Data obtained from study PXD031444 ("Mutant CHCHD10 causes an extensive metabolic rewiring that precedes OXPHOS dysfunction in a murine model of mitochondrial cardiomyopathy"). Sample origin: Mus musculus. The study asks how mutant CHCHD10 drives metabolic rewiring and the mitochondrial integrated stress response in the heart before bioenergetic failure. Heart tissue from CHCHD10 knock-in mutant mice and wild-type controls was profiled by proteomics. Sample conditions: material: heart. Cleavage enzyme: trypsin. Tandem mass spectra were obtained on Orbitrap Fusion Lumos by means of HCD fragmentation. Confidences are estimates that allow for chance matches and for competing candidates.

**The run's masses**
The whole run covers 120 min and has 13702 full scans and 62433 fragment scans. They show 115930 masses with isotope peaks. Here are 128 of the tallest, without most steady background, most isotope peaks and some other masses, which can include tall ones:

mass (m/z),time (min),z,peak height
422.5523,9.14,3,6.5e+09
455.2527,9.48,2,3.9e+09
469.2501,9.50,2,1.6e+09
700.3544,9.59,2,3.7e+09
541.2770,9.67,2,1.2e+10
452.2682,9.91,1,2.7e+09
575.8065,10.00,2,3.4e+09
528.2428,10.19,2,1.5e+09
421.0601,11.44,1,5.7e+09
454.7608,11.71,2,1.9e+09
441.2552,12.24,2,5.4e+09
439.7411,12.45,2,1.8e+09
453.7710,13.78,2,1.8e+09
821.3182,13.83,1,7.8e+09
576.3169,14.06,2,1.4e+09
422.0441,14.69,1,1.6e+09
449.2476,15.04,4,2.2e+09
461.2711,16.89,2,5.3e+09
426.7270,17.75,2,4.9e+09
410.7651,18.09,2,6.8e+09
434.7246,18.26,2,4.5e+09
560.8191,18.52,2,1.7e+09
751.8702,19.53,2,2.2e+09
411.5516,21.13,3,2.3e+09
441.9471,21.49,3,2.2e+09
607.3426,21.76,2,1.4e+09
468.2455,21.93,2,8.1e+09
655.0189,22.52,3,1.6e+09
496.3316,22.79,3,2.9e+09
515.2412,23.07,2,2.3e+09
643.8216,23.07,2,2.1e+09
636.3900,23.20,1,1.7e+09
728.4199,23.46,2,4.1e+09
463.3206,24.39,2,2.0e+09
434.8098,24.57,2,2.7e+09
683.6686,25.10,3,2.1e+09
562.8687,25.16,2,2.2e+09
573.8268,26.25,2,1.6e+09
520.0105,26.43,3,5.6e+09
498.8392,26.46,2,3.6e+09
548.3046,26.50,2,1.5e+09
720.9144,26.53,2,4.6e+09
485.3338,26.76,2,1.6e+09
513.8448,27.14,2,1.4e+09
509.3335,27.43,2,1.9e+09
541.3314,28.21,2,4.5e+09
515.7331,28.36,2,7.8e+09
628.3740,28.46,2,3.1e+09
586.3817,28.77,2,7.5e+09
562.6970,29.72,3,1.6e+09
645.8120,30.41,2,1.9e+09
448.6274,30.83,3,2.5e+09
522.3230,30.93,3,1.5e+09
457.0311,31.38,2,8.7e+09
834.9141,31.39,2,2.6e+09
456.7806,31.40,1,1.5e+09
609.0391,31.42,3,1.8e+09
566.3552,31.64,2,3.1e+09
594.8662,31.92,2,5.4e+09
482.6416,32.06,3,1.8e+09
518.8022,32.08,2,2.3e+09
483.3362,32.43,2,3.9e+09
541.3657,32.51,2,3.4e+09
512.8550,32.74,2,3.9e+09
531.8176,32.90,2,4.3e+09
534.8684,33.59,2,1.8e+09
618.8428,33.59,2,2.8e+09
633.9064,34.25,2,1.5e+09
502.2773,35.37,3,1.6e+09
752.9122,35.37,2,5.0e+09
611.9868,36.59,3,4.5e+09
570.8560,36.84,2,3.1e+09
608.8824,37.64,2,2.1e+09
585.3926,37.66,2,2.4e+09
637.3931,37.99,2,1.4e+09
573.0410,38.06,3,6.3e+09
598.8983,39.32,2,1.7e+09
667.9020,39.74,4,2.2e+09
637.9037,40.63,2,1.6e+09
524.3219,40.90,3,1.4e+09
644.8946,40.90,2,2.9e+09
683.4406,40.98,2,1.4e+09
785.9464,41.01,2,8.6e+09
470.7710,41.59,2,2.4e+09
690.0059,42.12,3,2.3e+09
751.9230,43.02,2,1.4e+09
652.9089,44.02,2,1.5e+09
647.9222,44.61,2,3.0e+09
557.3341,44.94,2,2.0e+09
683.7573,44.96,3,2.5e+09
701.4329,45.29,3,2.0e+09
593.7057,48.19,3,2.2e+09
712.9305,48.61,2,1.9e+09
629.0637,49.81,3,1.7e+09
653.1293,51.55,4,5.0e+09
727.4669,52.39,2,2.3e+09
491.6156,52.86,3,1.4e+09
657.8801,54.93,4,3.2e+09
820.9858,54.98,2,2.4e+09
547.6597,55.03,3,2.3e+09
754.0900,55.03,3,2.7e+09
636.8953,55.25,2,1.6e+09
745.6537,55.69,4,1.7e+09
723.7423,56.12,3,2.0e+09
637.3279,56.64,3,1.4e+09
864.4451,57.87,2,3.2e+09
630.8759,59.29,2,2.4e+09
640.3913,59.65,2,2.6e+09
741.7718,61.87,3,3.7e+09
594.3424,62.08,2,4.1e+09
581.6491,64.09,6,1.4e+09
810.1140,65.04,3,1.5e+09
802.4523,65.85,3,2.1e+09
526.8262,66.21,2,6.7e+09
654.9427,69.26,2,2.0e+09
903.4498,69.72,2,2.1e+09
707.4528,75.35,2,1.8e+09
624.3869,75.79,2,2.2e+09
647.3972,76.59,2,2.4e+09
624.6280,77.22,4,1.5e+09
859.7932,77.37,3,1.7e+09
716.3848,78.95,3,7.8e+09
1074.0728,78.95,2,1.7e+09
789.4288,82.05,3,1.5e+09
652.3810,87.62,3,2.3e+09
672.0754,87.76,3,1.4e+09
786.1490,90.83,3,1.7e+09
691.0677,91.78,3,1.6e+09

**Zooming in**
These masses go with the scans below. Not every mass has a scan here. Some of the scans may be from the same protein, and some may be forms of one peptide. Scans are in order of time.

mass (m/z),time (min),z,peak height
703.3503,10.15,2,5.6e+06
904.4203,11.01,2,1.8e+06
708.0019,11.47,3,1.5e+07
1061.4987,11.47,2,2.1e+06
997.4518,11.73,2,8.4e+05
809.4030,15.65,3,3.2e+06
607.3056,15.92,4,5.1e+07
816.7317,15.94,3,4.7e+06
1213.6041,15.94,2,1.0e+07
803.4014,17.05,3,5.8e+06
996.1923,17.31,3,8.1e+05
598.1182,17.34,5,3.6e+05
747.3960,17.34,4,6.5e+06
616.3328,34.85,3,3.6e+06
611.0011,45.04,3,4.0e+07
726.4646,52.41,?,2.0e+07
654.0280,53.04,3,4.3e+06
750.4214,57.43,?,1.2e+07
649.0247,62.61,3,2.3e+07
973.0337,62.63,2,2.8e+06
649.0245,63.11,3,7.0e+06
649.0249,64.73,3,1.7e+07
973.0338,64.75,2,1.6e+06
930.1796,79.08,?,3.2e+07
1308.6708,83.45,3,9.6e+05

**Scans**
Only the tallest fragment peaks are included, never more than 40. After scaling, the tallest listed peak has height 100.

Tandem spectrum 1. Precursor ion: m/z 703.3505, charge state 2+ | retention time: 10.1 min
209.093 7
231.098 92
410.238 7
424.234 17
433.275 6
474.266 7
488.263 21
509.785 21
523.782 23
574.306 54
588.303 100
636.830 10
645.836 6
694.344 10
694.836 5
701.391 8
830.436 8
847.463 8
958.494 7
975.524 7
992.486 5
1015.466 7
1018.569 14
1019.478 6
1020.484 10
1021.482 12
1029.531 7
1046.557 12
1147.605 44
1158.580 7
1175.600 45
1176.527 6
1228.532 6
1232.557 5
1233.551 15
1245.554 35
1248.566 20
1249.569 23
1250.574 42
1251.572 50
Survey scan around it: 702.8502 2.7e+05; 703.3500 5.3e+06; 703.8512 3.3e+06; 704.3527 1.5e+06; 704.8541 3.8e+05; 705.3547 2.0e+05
Suggested sequence: [TMTpro]-QREEQAEPD
Conf.: firm
Identified fragments: 231.098 -> y(2), 424.234 -> b(4)++, 433.275 -> b(1), 488.263 -> b(5)++, 523.782 -> b(6)++, 588.303 -> b(7)++, 636.830 -> b(8)++, 694.344 -> precursor-H2O++, 694.836 -> precursor-NH3++, 701.391 -> b(3)-NH3, 830.436 -> b(4)-NH3, 847.463 -> b(4), 958.494 -> b(5)-NH3, 975.524 -> b(5), 1018.569 -> a(6), 1029.531 -> b(6)-NH3, 1046.557 -> b(6), 1147.605 -> a(7), 1158.580 -> b(7)-NH3, 1175.600 -> b(7)

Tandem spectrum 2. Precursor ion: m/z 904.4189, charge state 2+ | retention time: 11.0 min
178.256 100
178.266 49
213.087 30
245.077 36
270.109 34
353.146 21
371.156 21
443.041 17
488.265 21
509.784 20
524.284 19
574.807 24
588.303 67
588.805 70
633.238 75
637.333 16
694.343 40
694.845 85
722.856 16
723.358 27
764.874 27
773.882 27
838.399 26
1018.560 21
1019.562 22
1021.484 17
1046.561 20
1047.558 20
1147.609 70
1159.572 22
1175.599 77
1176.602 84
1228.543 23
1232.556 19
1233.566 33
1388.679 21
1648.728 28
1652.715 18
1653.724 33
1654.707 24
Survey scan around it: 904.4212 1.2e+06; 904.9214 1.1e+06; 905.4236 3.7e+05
Against scan 1, the neutral mass is about 402.14 Da heavier. The peaks in common include that scan's b(6), b(7) and b(7)++. Moved by the same mass: that scan's y(2) to 633.238 (y(6) here).
Suggested sequence: [TMTpro]-QREEQAEPDGTED
Conf.: fair
Identified fragments: 245.077 -> y(2)-H2O, 270.109 -> internal PDG, 371.156 -> internal PDGT, 588.303 -> b(7)++, 588.805 -> b(7)++ isotope, 633.238 -> y(6), 694.343 -> b(9)++, 722.856 -> b(10)++, 723.358 -> b(10)++ isotope, 1018.560 -> a(6), 1019.562 -> a(6) isotope, 1046.561 -> b(6), 1047.558 -> b(6) isotope, 1147.609 -> a(7), 1175.599 -> b(7), 1176.602 -> b(7) isotope

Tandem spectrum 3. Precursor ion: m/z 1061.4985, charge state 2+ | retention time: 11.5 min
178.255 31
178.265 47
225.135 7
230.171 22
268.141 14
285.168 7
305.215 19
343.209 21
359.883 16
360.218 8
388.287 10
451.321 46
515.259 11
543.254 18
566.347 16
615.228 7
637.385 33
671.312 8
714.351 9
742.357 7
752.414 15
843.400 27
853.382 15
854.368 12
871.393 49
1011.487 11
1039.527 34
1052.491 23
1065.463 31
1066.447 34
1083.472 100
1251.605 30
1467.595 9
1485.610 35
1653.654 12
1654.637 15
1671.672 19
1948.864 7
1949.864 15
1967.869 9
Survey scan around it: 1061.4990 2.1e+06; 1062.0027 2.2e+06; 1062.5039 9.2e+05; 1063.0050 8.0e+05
Suggested sequence: QREEQAEPDGTEDADK[TMTpro]
Conf.: firm
Identified fragments: 268.141 -> b(2)-NH3, 285.168 -> b(2), 305.215 -> whole tag, 451.321 -> y(1), 515.259 -> a(4), 543.254 -> b(4), 566.347 -> y(2), 615.228 -> internal PDGTED, 637.385 -> y(3), 671.312 -> b(5), 752.414 -> y(4), 843.400 -> a(7), 853.382 -> b(7)-H2O, 854.368 -> b(7)-NH3, 871.393 -> b(7), 1039.527 -> y(7), 1052.491 -> precursor-H2O++, 1065.463 -> b(9)-H2O, 1066.447 -> b(9)-NH3, 1083.472 -> b(9), 1251.605 -> y(9), 1467.595 -> b(13)-H2O, 1485.610 -> b(13), 1653.654 -> b(15)-H2O, 1654.637 -> b(15)-NH3, 1671.672 -> b(15)

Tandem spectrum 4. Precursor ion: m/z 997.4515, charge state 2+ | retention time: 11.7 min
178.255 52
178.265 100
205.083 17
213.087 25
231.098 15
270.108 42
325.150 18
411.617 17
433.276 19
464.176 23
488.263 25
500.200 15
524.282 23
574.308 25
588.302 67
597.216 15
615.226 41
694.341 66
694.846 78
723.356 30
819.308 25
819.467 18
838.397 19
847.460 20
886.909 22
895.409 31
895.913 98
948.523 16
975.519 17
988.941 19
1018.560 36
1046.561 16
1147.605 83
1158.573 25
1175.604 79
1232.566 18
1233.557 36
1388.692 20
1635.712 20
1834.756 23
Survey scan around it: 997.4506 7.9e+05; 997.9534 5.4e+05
Compared with scan 1, this peptide measures about 588.20 Da heavier. Shared peaks include scan 1's b(1), b(4), b(5), b(6), b(7) and b(7)++. Moved by the same mass: that scan's y(2) to 819.308 (y(8) here).
Suggested sequence: [TMTpro]-QREEQAEPDGTEDAD
Conf.: firm
Identified fragments: 205.083 -> y(2), 270.108 -> internal PDG, 433.276 -> b(1), 500.200 -> internal PDGTE, 588.302 -> b(7)++, 615.226 -> internal PDGTED, 694.341 -> b(9)++, 694.846 -> b(9)++ isotope, 819.308 -> y(8), 819.467 -> a(4), 847.460 -> b(4), 886.909 -> b(13)-NH3++, 895.409 -> b(13)++, 975.519 -> b(5), 988.941 -> precursor-NH3++, 1018.560 -> a(6), 1046.561 -> b(6), 1147.605 -> a(7), 1158.573 -> b(7)-NH3, 1175.604 -> b(7)

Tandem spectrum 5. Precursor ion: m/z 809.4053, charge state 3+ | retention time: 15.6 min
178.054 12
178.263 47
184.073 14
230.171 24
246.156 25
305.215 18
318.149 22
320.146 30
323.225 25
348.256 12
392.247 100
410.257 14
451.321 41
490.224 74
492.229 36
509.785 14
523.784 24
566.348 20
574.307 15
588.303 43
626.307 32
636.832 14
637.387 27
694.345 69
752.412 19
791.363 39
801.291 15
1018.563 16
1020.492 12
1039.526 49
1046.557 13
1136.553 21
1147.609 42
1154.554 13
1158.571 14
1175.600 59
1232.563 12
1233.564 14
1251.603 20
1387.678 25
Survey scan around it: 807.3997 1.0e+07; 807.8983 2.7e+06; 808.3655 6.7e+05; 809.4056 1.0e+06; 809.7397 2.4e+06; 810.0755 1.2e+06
Compared with scan 3, this peptide measures about 304.21 Da heavier. The peaks in common include that scan's y(1), y(2), y(3), y(4), y(7) and y(9). Moved by the same mass: scan 3's b(7) to 1175.600, b(9) to 1387.678.
Suggested sequence: [TMTpro]-QREEQAEPDGTEDADK[TMTpro]
Conf.: firm
Identified fragments: 305.215 -> whole tag, 451.321 -> y(1), 523.784 -> b(6)++, 566.348 -> y(2), 588.303 -> b(7)++, 626.307 -> y(9)++, 636.832 -> b(8)++, 637.387 -> y(3), 694.345 -> b(9)++, 752.412 -> y(4), 1018.563 -> a(6), 1039.526 -> y(7), 1046.557 -> b(6), 1136.553 -> y(8)-H2O, 1147.609 -> a(7), 1154.554 -> y(8), 1158.571 -> b(7)-NH3, 1175.600 -> b(7), 1251.603 -> y(9), 1387.678 -> b(9)

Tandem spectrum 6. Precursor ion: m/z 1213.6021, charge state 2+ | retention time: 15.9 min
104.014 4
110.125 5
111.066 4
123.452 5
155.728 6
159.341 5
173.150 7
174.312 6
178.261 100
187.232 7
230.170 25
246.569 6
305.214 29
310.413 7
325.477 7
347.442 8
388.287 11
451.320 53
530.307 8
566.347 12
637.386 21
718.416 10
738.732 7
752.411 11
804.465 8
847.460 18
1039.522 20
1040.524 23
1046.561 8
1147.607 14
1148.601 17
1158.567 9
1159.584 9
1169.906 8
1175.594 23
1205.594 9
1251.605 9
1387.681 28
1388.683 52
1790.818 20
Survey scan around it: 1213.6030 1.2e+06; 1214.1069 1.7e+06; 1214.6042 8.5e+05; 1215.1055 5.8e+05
The same neutral mass as scan 5, at another charge and at about the same time. Shared peaks include that scan's b(7), b(9), y(1), y(2), y(3), y(4), y(7) and y(9).
Suggested sequence: [TMTpro]-QREEQAEPDGTEDADK[TMTpro]
Conf.: firm
Identified fragments: 305.214 -> whole tag, 451.320 -> y(1), 566.347 -> y(2), 637.386 -> y(3), 718.416 -> b(3), 752.411 -> y(4), 847.460 -> b(4), 1039.522 -> y(7), 1040.524 -> y(7) isotope, 1046.561 -> b(6), 1147.607 -> a(7), 1148.601 -> a(7) isotope, 1158.567 -> b(7)-NH3, 1175.594 -> b(7), 1251.605 -> y(9), 1387.681 -> b(9)

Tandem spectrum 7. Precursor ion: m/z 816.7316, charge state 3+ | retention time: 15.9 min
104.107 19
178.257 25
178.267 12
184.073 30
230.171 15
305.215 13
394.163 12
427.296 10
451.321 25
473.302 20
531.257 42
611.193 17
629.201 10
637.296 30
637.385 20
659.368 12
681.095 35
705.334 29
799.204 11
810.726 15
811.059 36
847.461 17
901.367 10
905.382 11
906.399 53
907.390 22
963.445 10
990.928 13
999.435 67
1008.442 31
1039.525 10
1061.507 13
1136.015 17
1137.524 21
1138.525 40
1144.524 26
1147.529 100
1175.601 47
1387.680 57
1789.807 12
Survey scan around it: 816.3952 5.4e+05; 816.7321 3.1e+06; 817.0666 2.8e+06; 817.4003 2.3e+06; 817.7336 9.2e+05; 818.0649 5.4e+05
Suggested sequence: [TMTpro]-QREEQAEPDGTEDADK[TMTpro] with a sodium ion in place of a proton (+21.982 Da) (unlocalised)
Conf.: tentative
Identified fragments: 305.215 -> whole tag, 451.321 -> y(1), 531.257 -> y(7)++, 637.296 -> y(9)++, 637.385 -> y(3), 810.726 -> precursor-H2O+++, 811.059 -> precursor-NH3+++, 847.461 -> b(4), 906.399 -> b(13)++, 990.928 -> b(15)-NH3++, 999.435 -> b(15)++, 1061.507 -> y(7), 1175.601 -> b(7), 1387.680 -> b(9)

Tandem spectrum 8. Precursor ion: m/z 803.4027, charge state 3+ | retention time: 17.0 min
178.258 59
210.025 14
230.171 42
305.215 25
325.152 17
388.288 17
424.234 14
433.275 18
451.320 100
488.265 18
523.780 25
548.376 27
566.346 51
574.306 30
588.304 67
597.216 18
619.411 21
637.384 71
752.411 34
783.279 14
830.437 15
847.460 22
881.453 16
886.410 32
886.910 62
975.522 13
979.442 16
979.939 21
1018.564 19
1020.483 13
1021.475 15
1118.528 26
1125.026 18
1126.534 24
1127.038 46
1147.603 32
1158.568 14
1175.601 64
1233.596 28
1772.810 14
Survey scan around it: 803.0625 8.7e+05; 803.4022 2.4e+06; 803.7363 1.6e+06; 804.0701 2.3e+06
Suggested sequence: [TMTpro]-QREEQAEPD[Dehydrated]GTEDADK[TMTpro]
Conf.: tentative
Other candidates: [TMTpro]-QREEQAEPDGT[Dehydrated]EDADK[TMTpro] (speculative)
Too few site-determining ions to place the modification firmly.
Identified fragments for the leading candidate: 305.215 -> whole tag, 424.234 -> b(4)++, 433.275 -> b(1), 451.320 -> y(1), 488.265 -> b(5)++, 523.780 -> b(6)++, 566.346 -> y(2), 588.304 -> b(7)++, 597.216 -> internal PD[Dehydrated]GTED, 637.384 -> y(3), 752.411 -> y(4), 830.437 -> b(4)-NH3, 847.460 -> b(4), 881.453 -> y(5), 886.410 -> b(13)++, 886.910 -> b(13)++ isotope, 975.522 -> b(5), 979.442 -> b(15)++, 979.939 -> b(15)++ isotope, 1118.528 -> y(8)-H2O, 1147.603 -> a(7), 1158.568 -> b(7)-NH3, 1175.601 -> b(7), 1233.596 -> y(9)

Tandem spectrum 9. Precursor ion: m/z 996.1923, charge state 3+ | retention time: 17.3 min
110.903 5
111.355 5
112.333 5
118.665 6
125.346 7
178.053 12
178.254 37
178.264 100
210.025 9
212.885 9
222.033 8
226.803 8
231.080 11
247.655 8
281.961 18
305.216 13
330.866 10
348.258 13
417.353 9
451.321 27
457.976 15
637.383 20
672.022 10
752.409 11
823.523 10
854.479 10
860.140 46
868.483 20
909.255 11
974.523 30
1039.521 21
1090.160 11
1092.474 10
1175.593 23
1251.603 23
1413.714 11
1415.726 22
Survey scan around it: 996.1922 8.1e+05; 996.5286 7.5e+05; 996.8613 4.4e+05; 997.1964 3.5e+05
Against scan 5, this peptide measures about 560.36 Da heavier. Recurring here: scan 5's y(1), y(3), y(4), y(7) and y(9). Moved by the same mass, divided by the ion's charge: scan 5's b(7)++ to 868.483 (b(9)++ here), b(9)++ to 974.523 (b(11)++ here).
Suggested sequence: [TMTpro]-QK[TMTpro]QREEQAEPDGTEDADK[TMTpro]
Conf.: good
Identified fragments: 305.216 -> whole tag, 451.321 -> y(1), 637.383 -> y(3), 752.409 -> y(4), 868.483 -> b(9)++, 974.523 -> b(11)++, 1039.521 -> y(7), 1175.593 -> b(15)++, 1251.603 -> y(9)

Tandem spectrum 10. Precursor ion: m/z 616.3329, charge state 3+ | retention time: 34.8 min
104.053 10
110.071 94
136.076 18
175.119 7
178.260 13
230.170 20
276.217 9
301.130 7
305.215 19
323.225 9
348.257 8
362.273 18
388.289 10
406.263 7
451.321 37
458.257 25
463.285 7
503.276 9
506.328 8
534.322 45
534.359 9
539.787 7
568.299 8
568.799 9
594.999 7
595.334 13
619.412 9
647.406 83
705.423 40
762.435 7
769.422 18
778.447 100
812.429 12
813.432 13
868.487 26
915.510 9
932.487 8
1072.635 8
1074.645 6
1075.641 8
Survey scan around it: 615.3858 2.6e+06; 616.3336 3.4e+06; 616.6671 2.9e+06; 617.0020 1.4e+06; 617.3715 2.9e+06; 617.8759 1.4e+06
Suggested sequence: [TMTpro]-TGAIMHYGNM[Oxidation]K[TMTpro]
Conf.: firm
Identified fragments: 104.053 -> Imm-M, 110.071 -> Imm-H, 136.076 -> Imm-Y, 301.130 -> internal HY, 305.215 -> whole tag, 406.263 -> b(1), 451.321 -> y(1), 458.257 -> b(6)++, 463.285 -> b(2), 506.328 -> a(3), 534.322 -> b(3), 534.359 -> y(2)-CH4SO, 539.787 -> b(7)++, 568.299 -> b(8)++, 568.799 -> b(8)++ isotope, 594.999 -> precursor-CH4SO+++, 595.334 -> precursor-CH4SO+++ isotope, 619.412 -> a(4), 647.406 -> b(4), 705.423 -> y(4)-CH4SO, 769.422 -> y(4), 778.447 -> b(5), 868.487 -> y(5)-CH4SO, 915.510 -> b(6), 932.487 -> y(5)

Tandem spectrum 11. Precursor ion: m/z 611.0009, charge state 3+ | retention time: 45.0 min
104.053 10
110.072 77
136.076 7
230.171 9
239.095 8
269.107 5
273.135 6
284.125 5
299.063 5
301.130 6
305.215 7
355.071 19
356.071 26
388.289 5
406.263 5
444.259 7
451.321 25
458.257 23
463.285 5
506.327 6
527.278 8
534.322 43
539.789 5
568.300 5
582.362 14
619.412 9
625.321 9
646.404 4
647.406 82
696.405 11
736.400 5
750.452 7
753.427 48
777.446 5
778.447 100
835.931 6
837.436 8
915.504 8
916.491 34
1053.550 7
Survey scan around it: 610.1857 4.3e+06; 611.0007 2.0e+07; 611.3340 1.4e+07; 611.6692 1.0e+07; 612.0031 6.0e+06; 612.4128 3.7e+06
Compared with scan 10, this peptide measures about 16.00 Da lighter. Shared peaks include scan 10's b(3), b(4), b(5), b(6), b(6)++, b(7)++, b(8)++ and y(1). Moved by the same mass: that scan's y(4) to 753.427, y(5) to 916.491.
Suggested sequence: [TMTpro]-TGAIMHYGNMK[TMTpro]
Conf.: firm
Identified fragments: 104.053 -> Imm-M, 110.072 -> Imm-H, 136.076 -> Imm-Y, 269.107 -> internal MH, 273.135 -> internal HY-CO, 301.130 -> internal HY, 305.215 -> whole tag, 406.263 -> b(1), 451.321 -> y(1), 458.257 -> b(6)++, 463.285 -> b(2), 506.327 -> a(3), 527.278 -> y(6)++, 534.322 -> b(3), 539.789 -> b(7)++, 568.300 -> b(8)++, 582.362 -> y(2), 619.412 -> a(4), 625.321 -> b(9)++, 647.406 -> b(4), 696.405 -> y(3), 736.400 -> y(4)-NH3, 750.452 -> a(5), 753.427 -> y(4), 778.447 -> b(5), 915.504 -> b(6), 916.491 -> y(5), 1053.550 -> y(6)

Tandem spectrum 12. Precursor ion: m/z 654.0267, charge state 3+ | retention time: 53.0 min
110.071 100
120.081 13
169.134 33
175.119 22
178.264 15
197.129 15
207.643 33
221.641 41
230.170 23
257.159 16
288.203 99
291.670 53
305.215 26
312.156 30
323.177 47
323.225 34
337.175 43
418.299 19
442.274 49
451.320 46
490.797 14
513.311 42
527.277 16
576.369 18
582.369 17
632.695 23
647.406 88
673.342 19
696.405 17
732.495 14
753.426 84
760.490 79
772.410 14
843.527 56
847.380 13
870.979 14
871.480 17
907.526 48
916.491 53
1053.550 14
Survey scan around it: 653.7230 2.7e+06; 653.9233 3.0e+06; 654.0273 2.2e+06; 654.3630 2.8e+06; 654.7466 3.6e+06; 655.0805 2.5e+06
Relative to scan 10, the neutral mass is about 113.08 Da heavier. Recurring here: scan 10's y(1). Moved by the same mass: scan 10's b(2) to 576.369 (b(3) here), b(3) to 647.406 (b(4) here), b(4) to 760.490 (b(5) here).
Suggested sequence: [TMTpro]-LTGAIM[Oxidation]HYGNMK[TMTpro]
Conf.: firm
Identified fragments: 110.071 -> Imm-H, 305.215 -> whole tag, 418.299 -> b(1), 451.320 -> y(1), 527.277 -> y(6)++, 576.369 -> b(3), 632.695 -> precursor-CH4SO+++, 647.406 -> b(4), 696.405 -> y(3), 732.495 -> a(5), 753.426 -> y(4), 760.490 -> b(5), 843.527 -> b(6)-CH4SO, 907.526 -> b(6), 916.491 -> y(5), 1053.550 -> y(6)

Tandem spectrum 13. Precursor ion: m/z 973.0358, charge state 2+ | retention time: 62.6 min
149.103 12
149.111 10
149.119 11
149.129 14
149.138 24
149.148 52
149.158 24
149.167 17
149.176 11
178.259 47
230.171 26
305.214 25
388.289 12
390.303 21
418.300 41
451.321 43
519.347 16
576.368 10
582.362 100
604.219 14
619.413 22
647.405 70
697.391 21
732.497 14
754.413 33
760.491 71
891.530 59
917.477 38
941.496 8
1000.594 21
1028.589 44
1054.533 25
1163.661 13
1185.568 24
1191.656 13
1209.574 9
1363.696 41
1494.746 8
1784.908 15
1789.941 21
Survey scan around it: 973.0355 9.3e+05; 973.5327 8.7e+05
Compared with scan 12, this peptide measures about 15.00 Da lighter. Shared peaks include that scan's b(1), b(3), b(4), b(5) and y(1).
Suggested sequence: [TMTpro]-LTGAIMHYGN[Deamidated]MK[TMTpro]
Conf.: firm
Identified fragments: 305.214 -> whole tag, 390.303 -> a(1), 418.300 -> b(1), 451.321 -> y(1), 519.347 -> b(2), 576.368 -> b(3), 582.362 -> y(2), 619.413 -> a(4), 647.405 -> b(4), 697.391 -> y(3), 732.497 -> a(5), 754.413 -> y(4), 760.491 -> b(5), 891.530 -> b(6), 917.477 -> y(5), 1000.594 -> a(7), 1028.589 -> b(7), 1054.533 -> y(6), 1163.661 -> a(8), 1185.568 -> y(7), 1191.656 -> b(8), 1363.696 -> b(10), 1494.746 -> b(11)

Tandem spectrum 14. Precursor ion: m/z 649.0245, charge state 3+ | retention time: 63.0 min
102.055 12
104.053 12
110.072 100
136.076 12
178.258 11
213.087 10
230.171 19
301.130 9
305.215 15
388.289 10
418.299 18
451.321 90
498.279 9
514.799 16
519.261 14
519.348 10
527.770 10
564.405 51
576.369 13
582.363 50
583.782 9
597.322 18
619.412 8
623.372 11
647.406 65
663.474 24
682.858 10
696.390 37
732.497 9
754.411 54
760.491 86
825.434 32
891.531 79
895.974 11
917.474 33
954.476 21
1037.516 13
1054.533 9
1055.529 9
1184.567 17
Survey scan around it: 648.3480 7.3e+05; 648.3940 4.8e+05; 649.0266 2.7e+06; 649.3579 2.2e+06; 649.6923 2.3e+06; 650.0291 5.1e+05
Same neutral mass as scan 13, in a different charge state and at about the same time. Recurring here: that scan's b(4), b(5), b(6), y(1), y(2), y(4), y(5) and y(6).
Suggested sequence: [TMTpro]-LTGAIMHYGN[Deamidated]MK[TMTpro]
Conf.: firm
Identified fragments: 104.053 -> Imm-M, 110.072 -> Imm-H, 136.076 -> Imm-Y, 301.130 -> internal HY, 305.215 -> whole tag, 418.299 -> b(1), 451.321 -> y(1), 514.799 -> b(7)++, 519.261 -> y(6)-NH3++, 519.348 -> b(2), 527.770 -> y(6)++, 576.369 -> b(3), 582.363 -> y(2), 619.412 -> a(4), 647.406 -> b(4), 732.497 -> a(5), 754.411 -> y(4), 760.491 -> b(5), 891.531 -> b(6), 917.474 -> y(5), 1037.516 -> y(6)-NH3, 1054.533 -> y(6), 1055.529 -> y(6) isotope

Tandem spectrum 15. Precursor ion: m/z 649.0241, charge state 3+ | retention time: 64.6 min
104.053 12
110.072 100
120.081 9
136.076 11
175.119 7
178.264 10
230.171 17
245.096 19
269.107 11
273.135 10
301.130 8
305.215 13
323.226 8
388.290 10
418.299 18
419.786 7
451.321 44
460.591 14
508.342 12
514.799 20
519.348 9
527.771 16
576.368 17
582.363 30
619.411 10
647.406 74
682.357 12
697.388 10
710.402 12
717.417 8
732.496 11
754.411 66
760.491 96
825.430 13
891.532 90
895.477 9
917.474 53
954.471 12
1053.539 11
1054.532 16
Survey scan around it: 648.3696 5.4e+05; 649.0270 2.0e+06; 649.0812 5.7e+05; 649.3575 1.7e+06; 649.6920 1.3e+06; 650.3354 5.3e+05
The same precursor as scan 14, but 2 min later. Shared peaks include that scan's b(6), b(7)++, y(1), y(2), y(4), y(5), y(6) and y(6)++.
Suggested sequence: [TMTpro]-LTGAIMHYGN[Deamidated]MK[TMTpro]
Conf.: firm
Identified fragments: 104.053 -> Imm-M, 110.072 -> Imm-H, 136.076 -> Imm-Y, 269.107 -> internal MH, 273.135 -> internal HY-CO, 301.130 -> internal HY, 305.215 -> whole tag, 418.299 -> b(1), 451.321 -> y(1), 514.799 -> b(7)++, 519.348 -> b(2), 527.771 -> y(6)++, 576.368 -> b(3), 582.363 -> y(2), 619.411 -> a(4), 647.406 -> b(4), 682.357 -> b(10)++, 697.388 -> y(3), 732.496 -> a(5), 754.411 -> y(4), 760.491 -> b(5), 891.532 -> b(6), 917.474 -> y(5), 1054.532 -> y(6)

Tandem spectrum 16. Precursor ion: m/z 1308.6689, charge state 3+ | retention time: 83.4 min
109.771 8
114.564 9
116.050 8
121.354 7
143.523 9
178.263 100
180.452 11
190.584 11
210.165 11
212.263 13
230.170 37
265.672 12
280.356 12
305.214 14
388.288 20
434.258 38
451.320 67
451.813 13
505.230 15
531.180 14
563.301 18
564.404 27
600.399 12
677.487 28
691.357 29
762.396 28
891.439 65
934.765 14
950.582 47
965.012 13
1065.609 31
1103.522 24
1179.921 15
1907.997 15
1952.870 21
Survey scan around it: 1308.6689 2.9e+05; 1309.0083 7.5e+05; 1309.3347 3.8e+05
Suggested sequence: [TMTpro]-EEQAEPDGTEDADK[TMTpro]SAYLMGLN[Deamidated]SADLLK[TMTpro]
Conf.: good
Identified fragments: 305.214 -> whole tag, 434.258 -> b(1), 451.320 -> y(1), 563.301 -> b(2), 564.404 -> y(2), 677.487 -> y(3), 691.357 -> b(3), 762.396 -> b(4), 891.439 -> b(5), 950.582 -> y(6), 1065.609 -> y(7), 1103.522 -> b(7)

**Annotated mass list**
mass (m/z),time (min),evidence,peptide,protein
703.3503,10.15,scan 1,[TMTpro]-QREEQAEPD,Myh6 (or a close relative)
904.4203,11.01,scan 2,[TMTpro]-QREEQAEPDGTED (uncertain),"Myh6, if the peptide is right"
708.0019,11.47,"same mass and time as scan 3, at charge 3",QREEQAEPDGTEDADK[TMTpro],Myh6
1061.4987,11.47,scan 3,QREEQAEPDGTEDADK[TMTpro],Myh6
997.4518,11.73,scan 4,[TMTpro]-QREEQAEPDGTEDAD,Myh6
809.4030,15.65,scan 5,[TMTpro]-QREEQAEPDGTEDADK[TMTpro],Myh6
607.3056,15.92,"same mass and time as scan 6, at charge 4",[TMTpro]-QREEQAEPDGTEDADK[TMTpro],Myh6
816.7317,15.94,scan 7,[TMTpro]-QREEQAEPDGTEDADK[TMTpro] + a sodium ion in place of a proton (+21.982 Da) (site open) (only a guess),"Myh6, if the peptide is right"
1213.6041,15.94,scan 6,[TMTpro]-QREEQAEPDGTEDADK[TMTpro],Myh6
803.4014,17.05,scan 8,[TMTpro]-QREEQAEPD[Dehydrated]GTEDADK[TMTpro] (site uncertain),Myh6
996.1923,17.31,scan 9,[TMTpro]-QK[TMTpro]QREEQAEPDGTEDADK[TMTpro],Myh6
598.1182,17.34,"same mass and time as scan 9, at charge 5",[TMTpro]-QK[TMTpro]QREEQAEPDGTEDADK[TMTpro],Myh6
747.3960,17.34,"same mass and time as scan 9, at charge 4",[TMTpro]-QK[TMTpro]QREEQAEPDGTEDADK[TMTpro],Myh6
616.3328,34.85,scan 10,[TMTpro]-TGAIMHYGNM[Oxidation]K[TMTpro],Myh6
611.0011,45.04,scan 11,[TMTpro]-TGAIMHYGNMK[TMTpro],Myh6
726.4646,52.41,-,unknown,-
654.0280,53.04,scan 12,[TMTpro]-LTGAIM[Oxidation]HYGNMK[TMTpro],Myh6
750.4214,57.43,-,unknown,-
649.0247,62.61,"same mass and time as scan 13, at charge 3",[TMTpro]-LTGAIMHYGN[Deamidated]MK[TMTpro],Myh6
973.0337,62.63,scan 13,[TMTpro]-LTGAIMHYGN[Deamidated]MK[TMTpro],Myh6
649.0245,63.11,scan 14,[TMTpro]-LTGAIMHYGN[Deamidated]MK[TMTpro],Myh6
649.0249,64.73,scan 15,[TMTpro]-LTGAIMHYGN[Deamidated]MK[TMTpro],Myh6
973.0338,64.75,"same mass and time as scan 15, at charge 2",[TMTpro]-LTGAIMHYGN[Deamidated]MK[TMTpro],Myh6
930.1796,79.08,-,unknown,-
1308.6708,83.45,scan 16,[TMTpro]-EEQAEPDGTEDADK[TMTpro]SAYLMGLN[Deamidated]SADLLK[TMTpro],Myh6

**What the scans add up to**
- Scans 1, 3, 4, 5, 6, 8, 9, 10, 11, 12, 13, 14, 15 and 16: 7 peptides of Myosin-6 (Myh6, Q02566). These scans cover residues 353-364 and 367-398 of its 1938 residues. 1 of the peptides could also come from a close relative. Scans 2 and 7 may belong here too.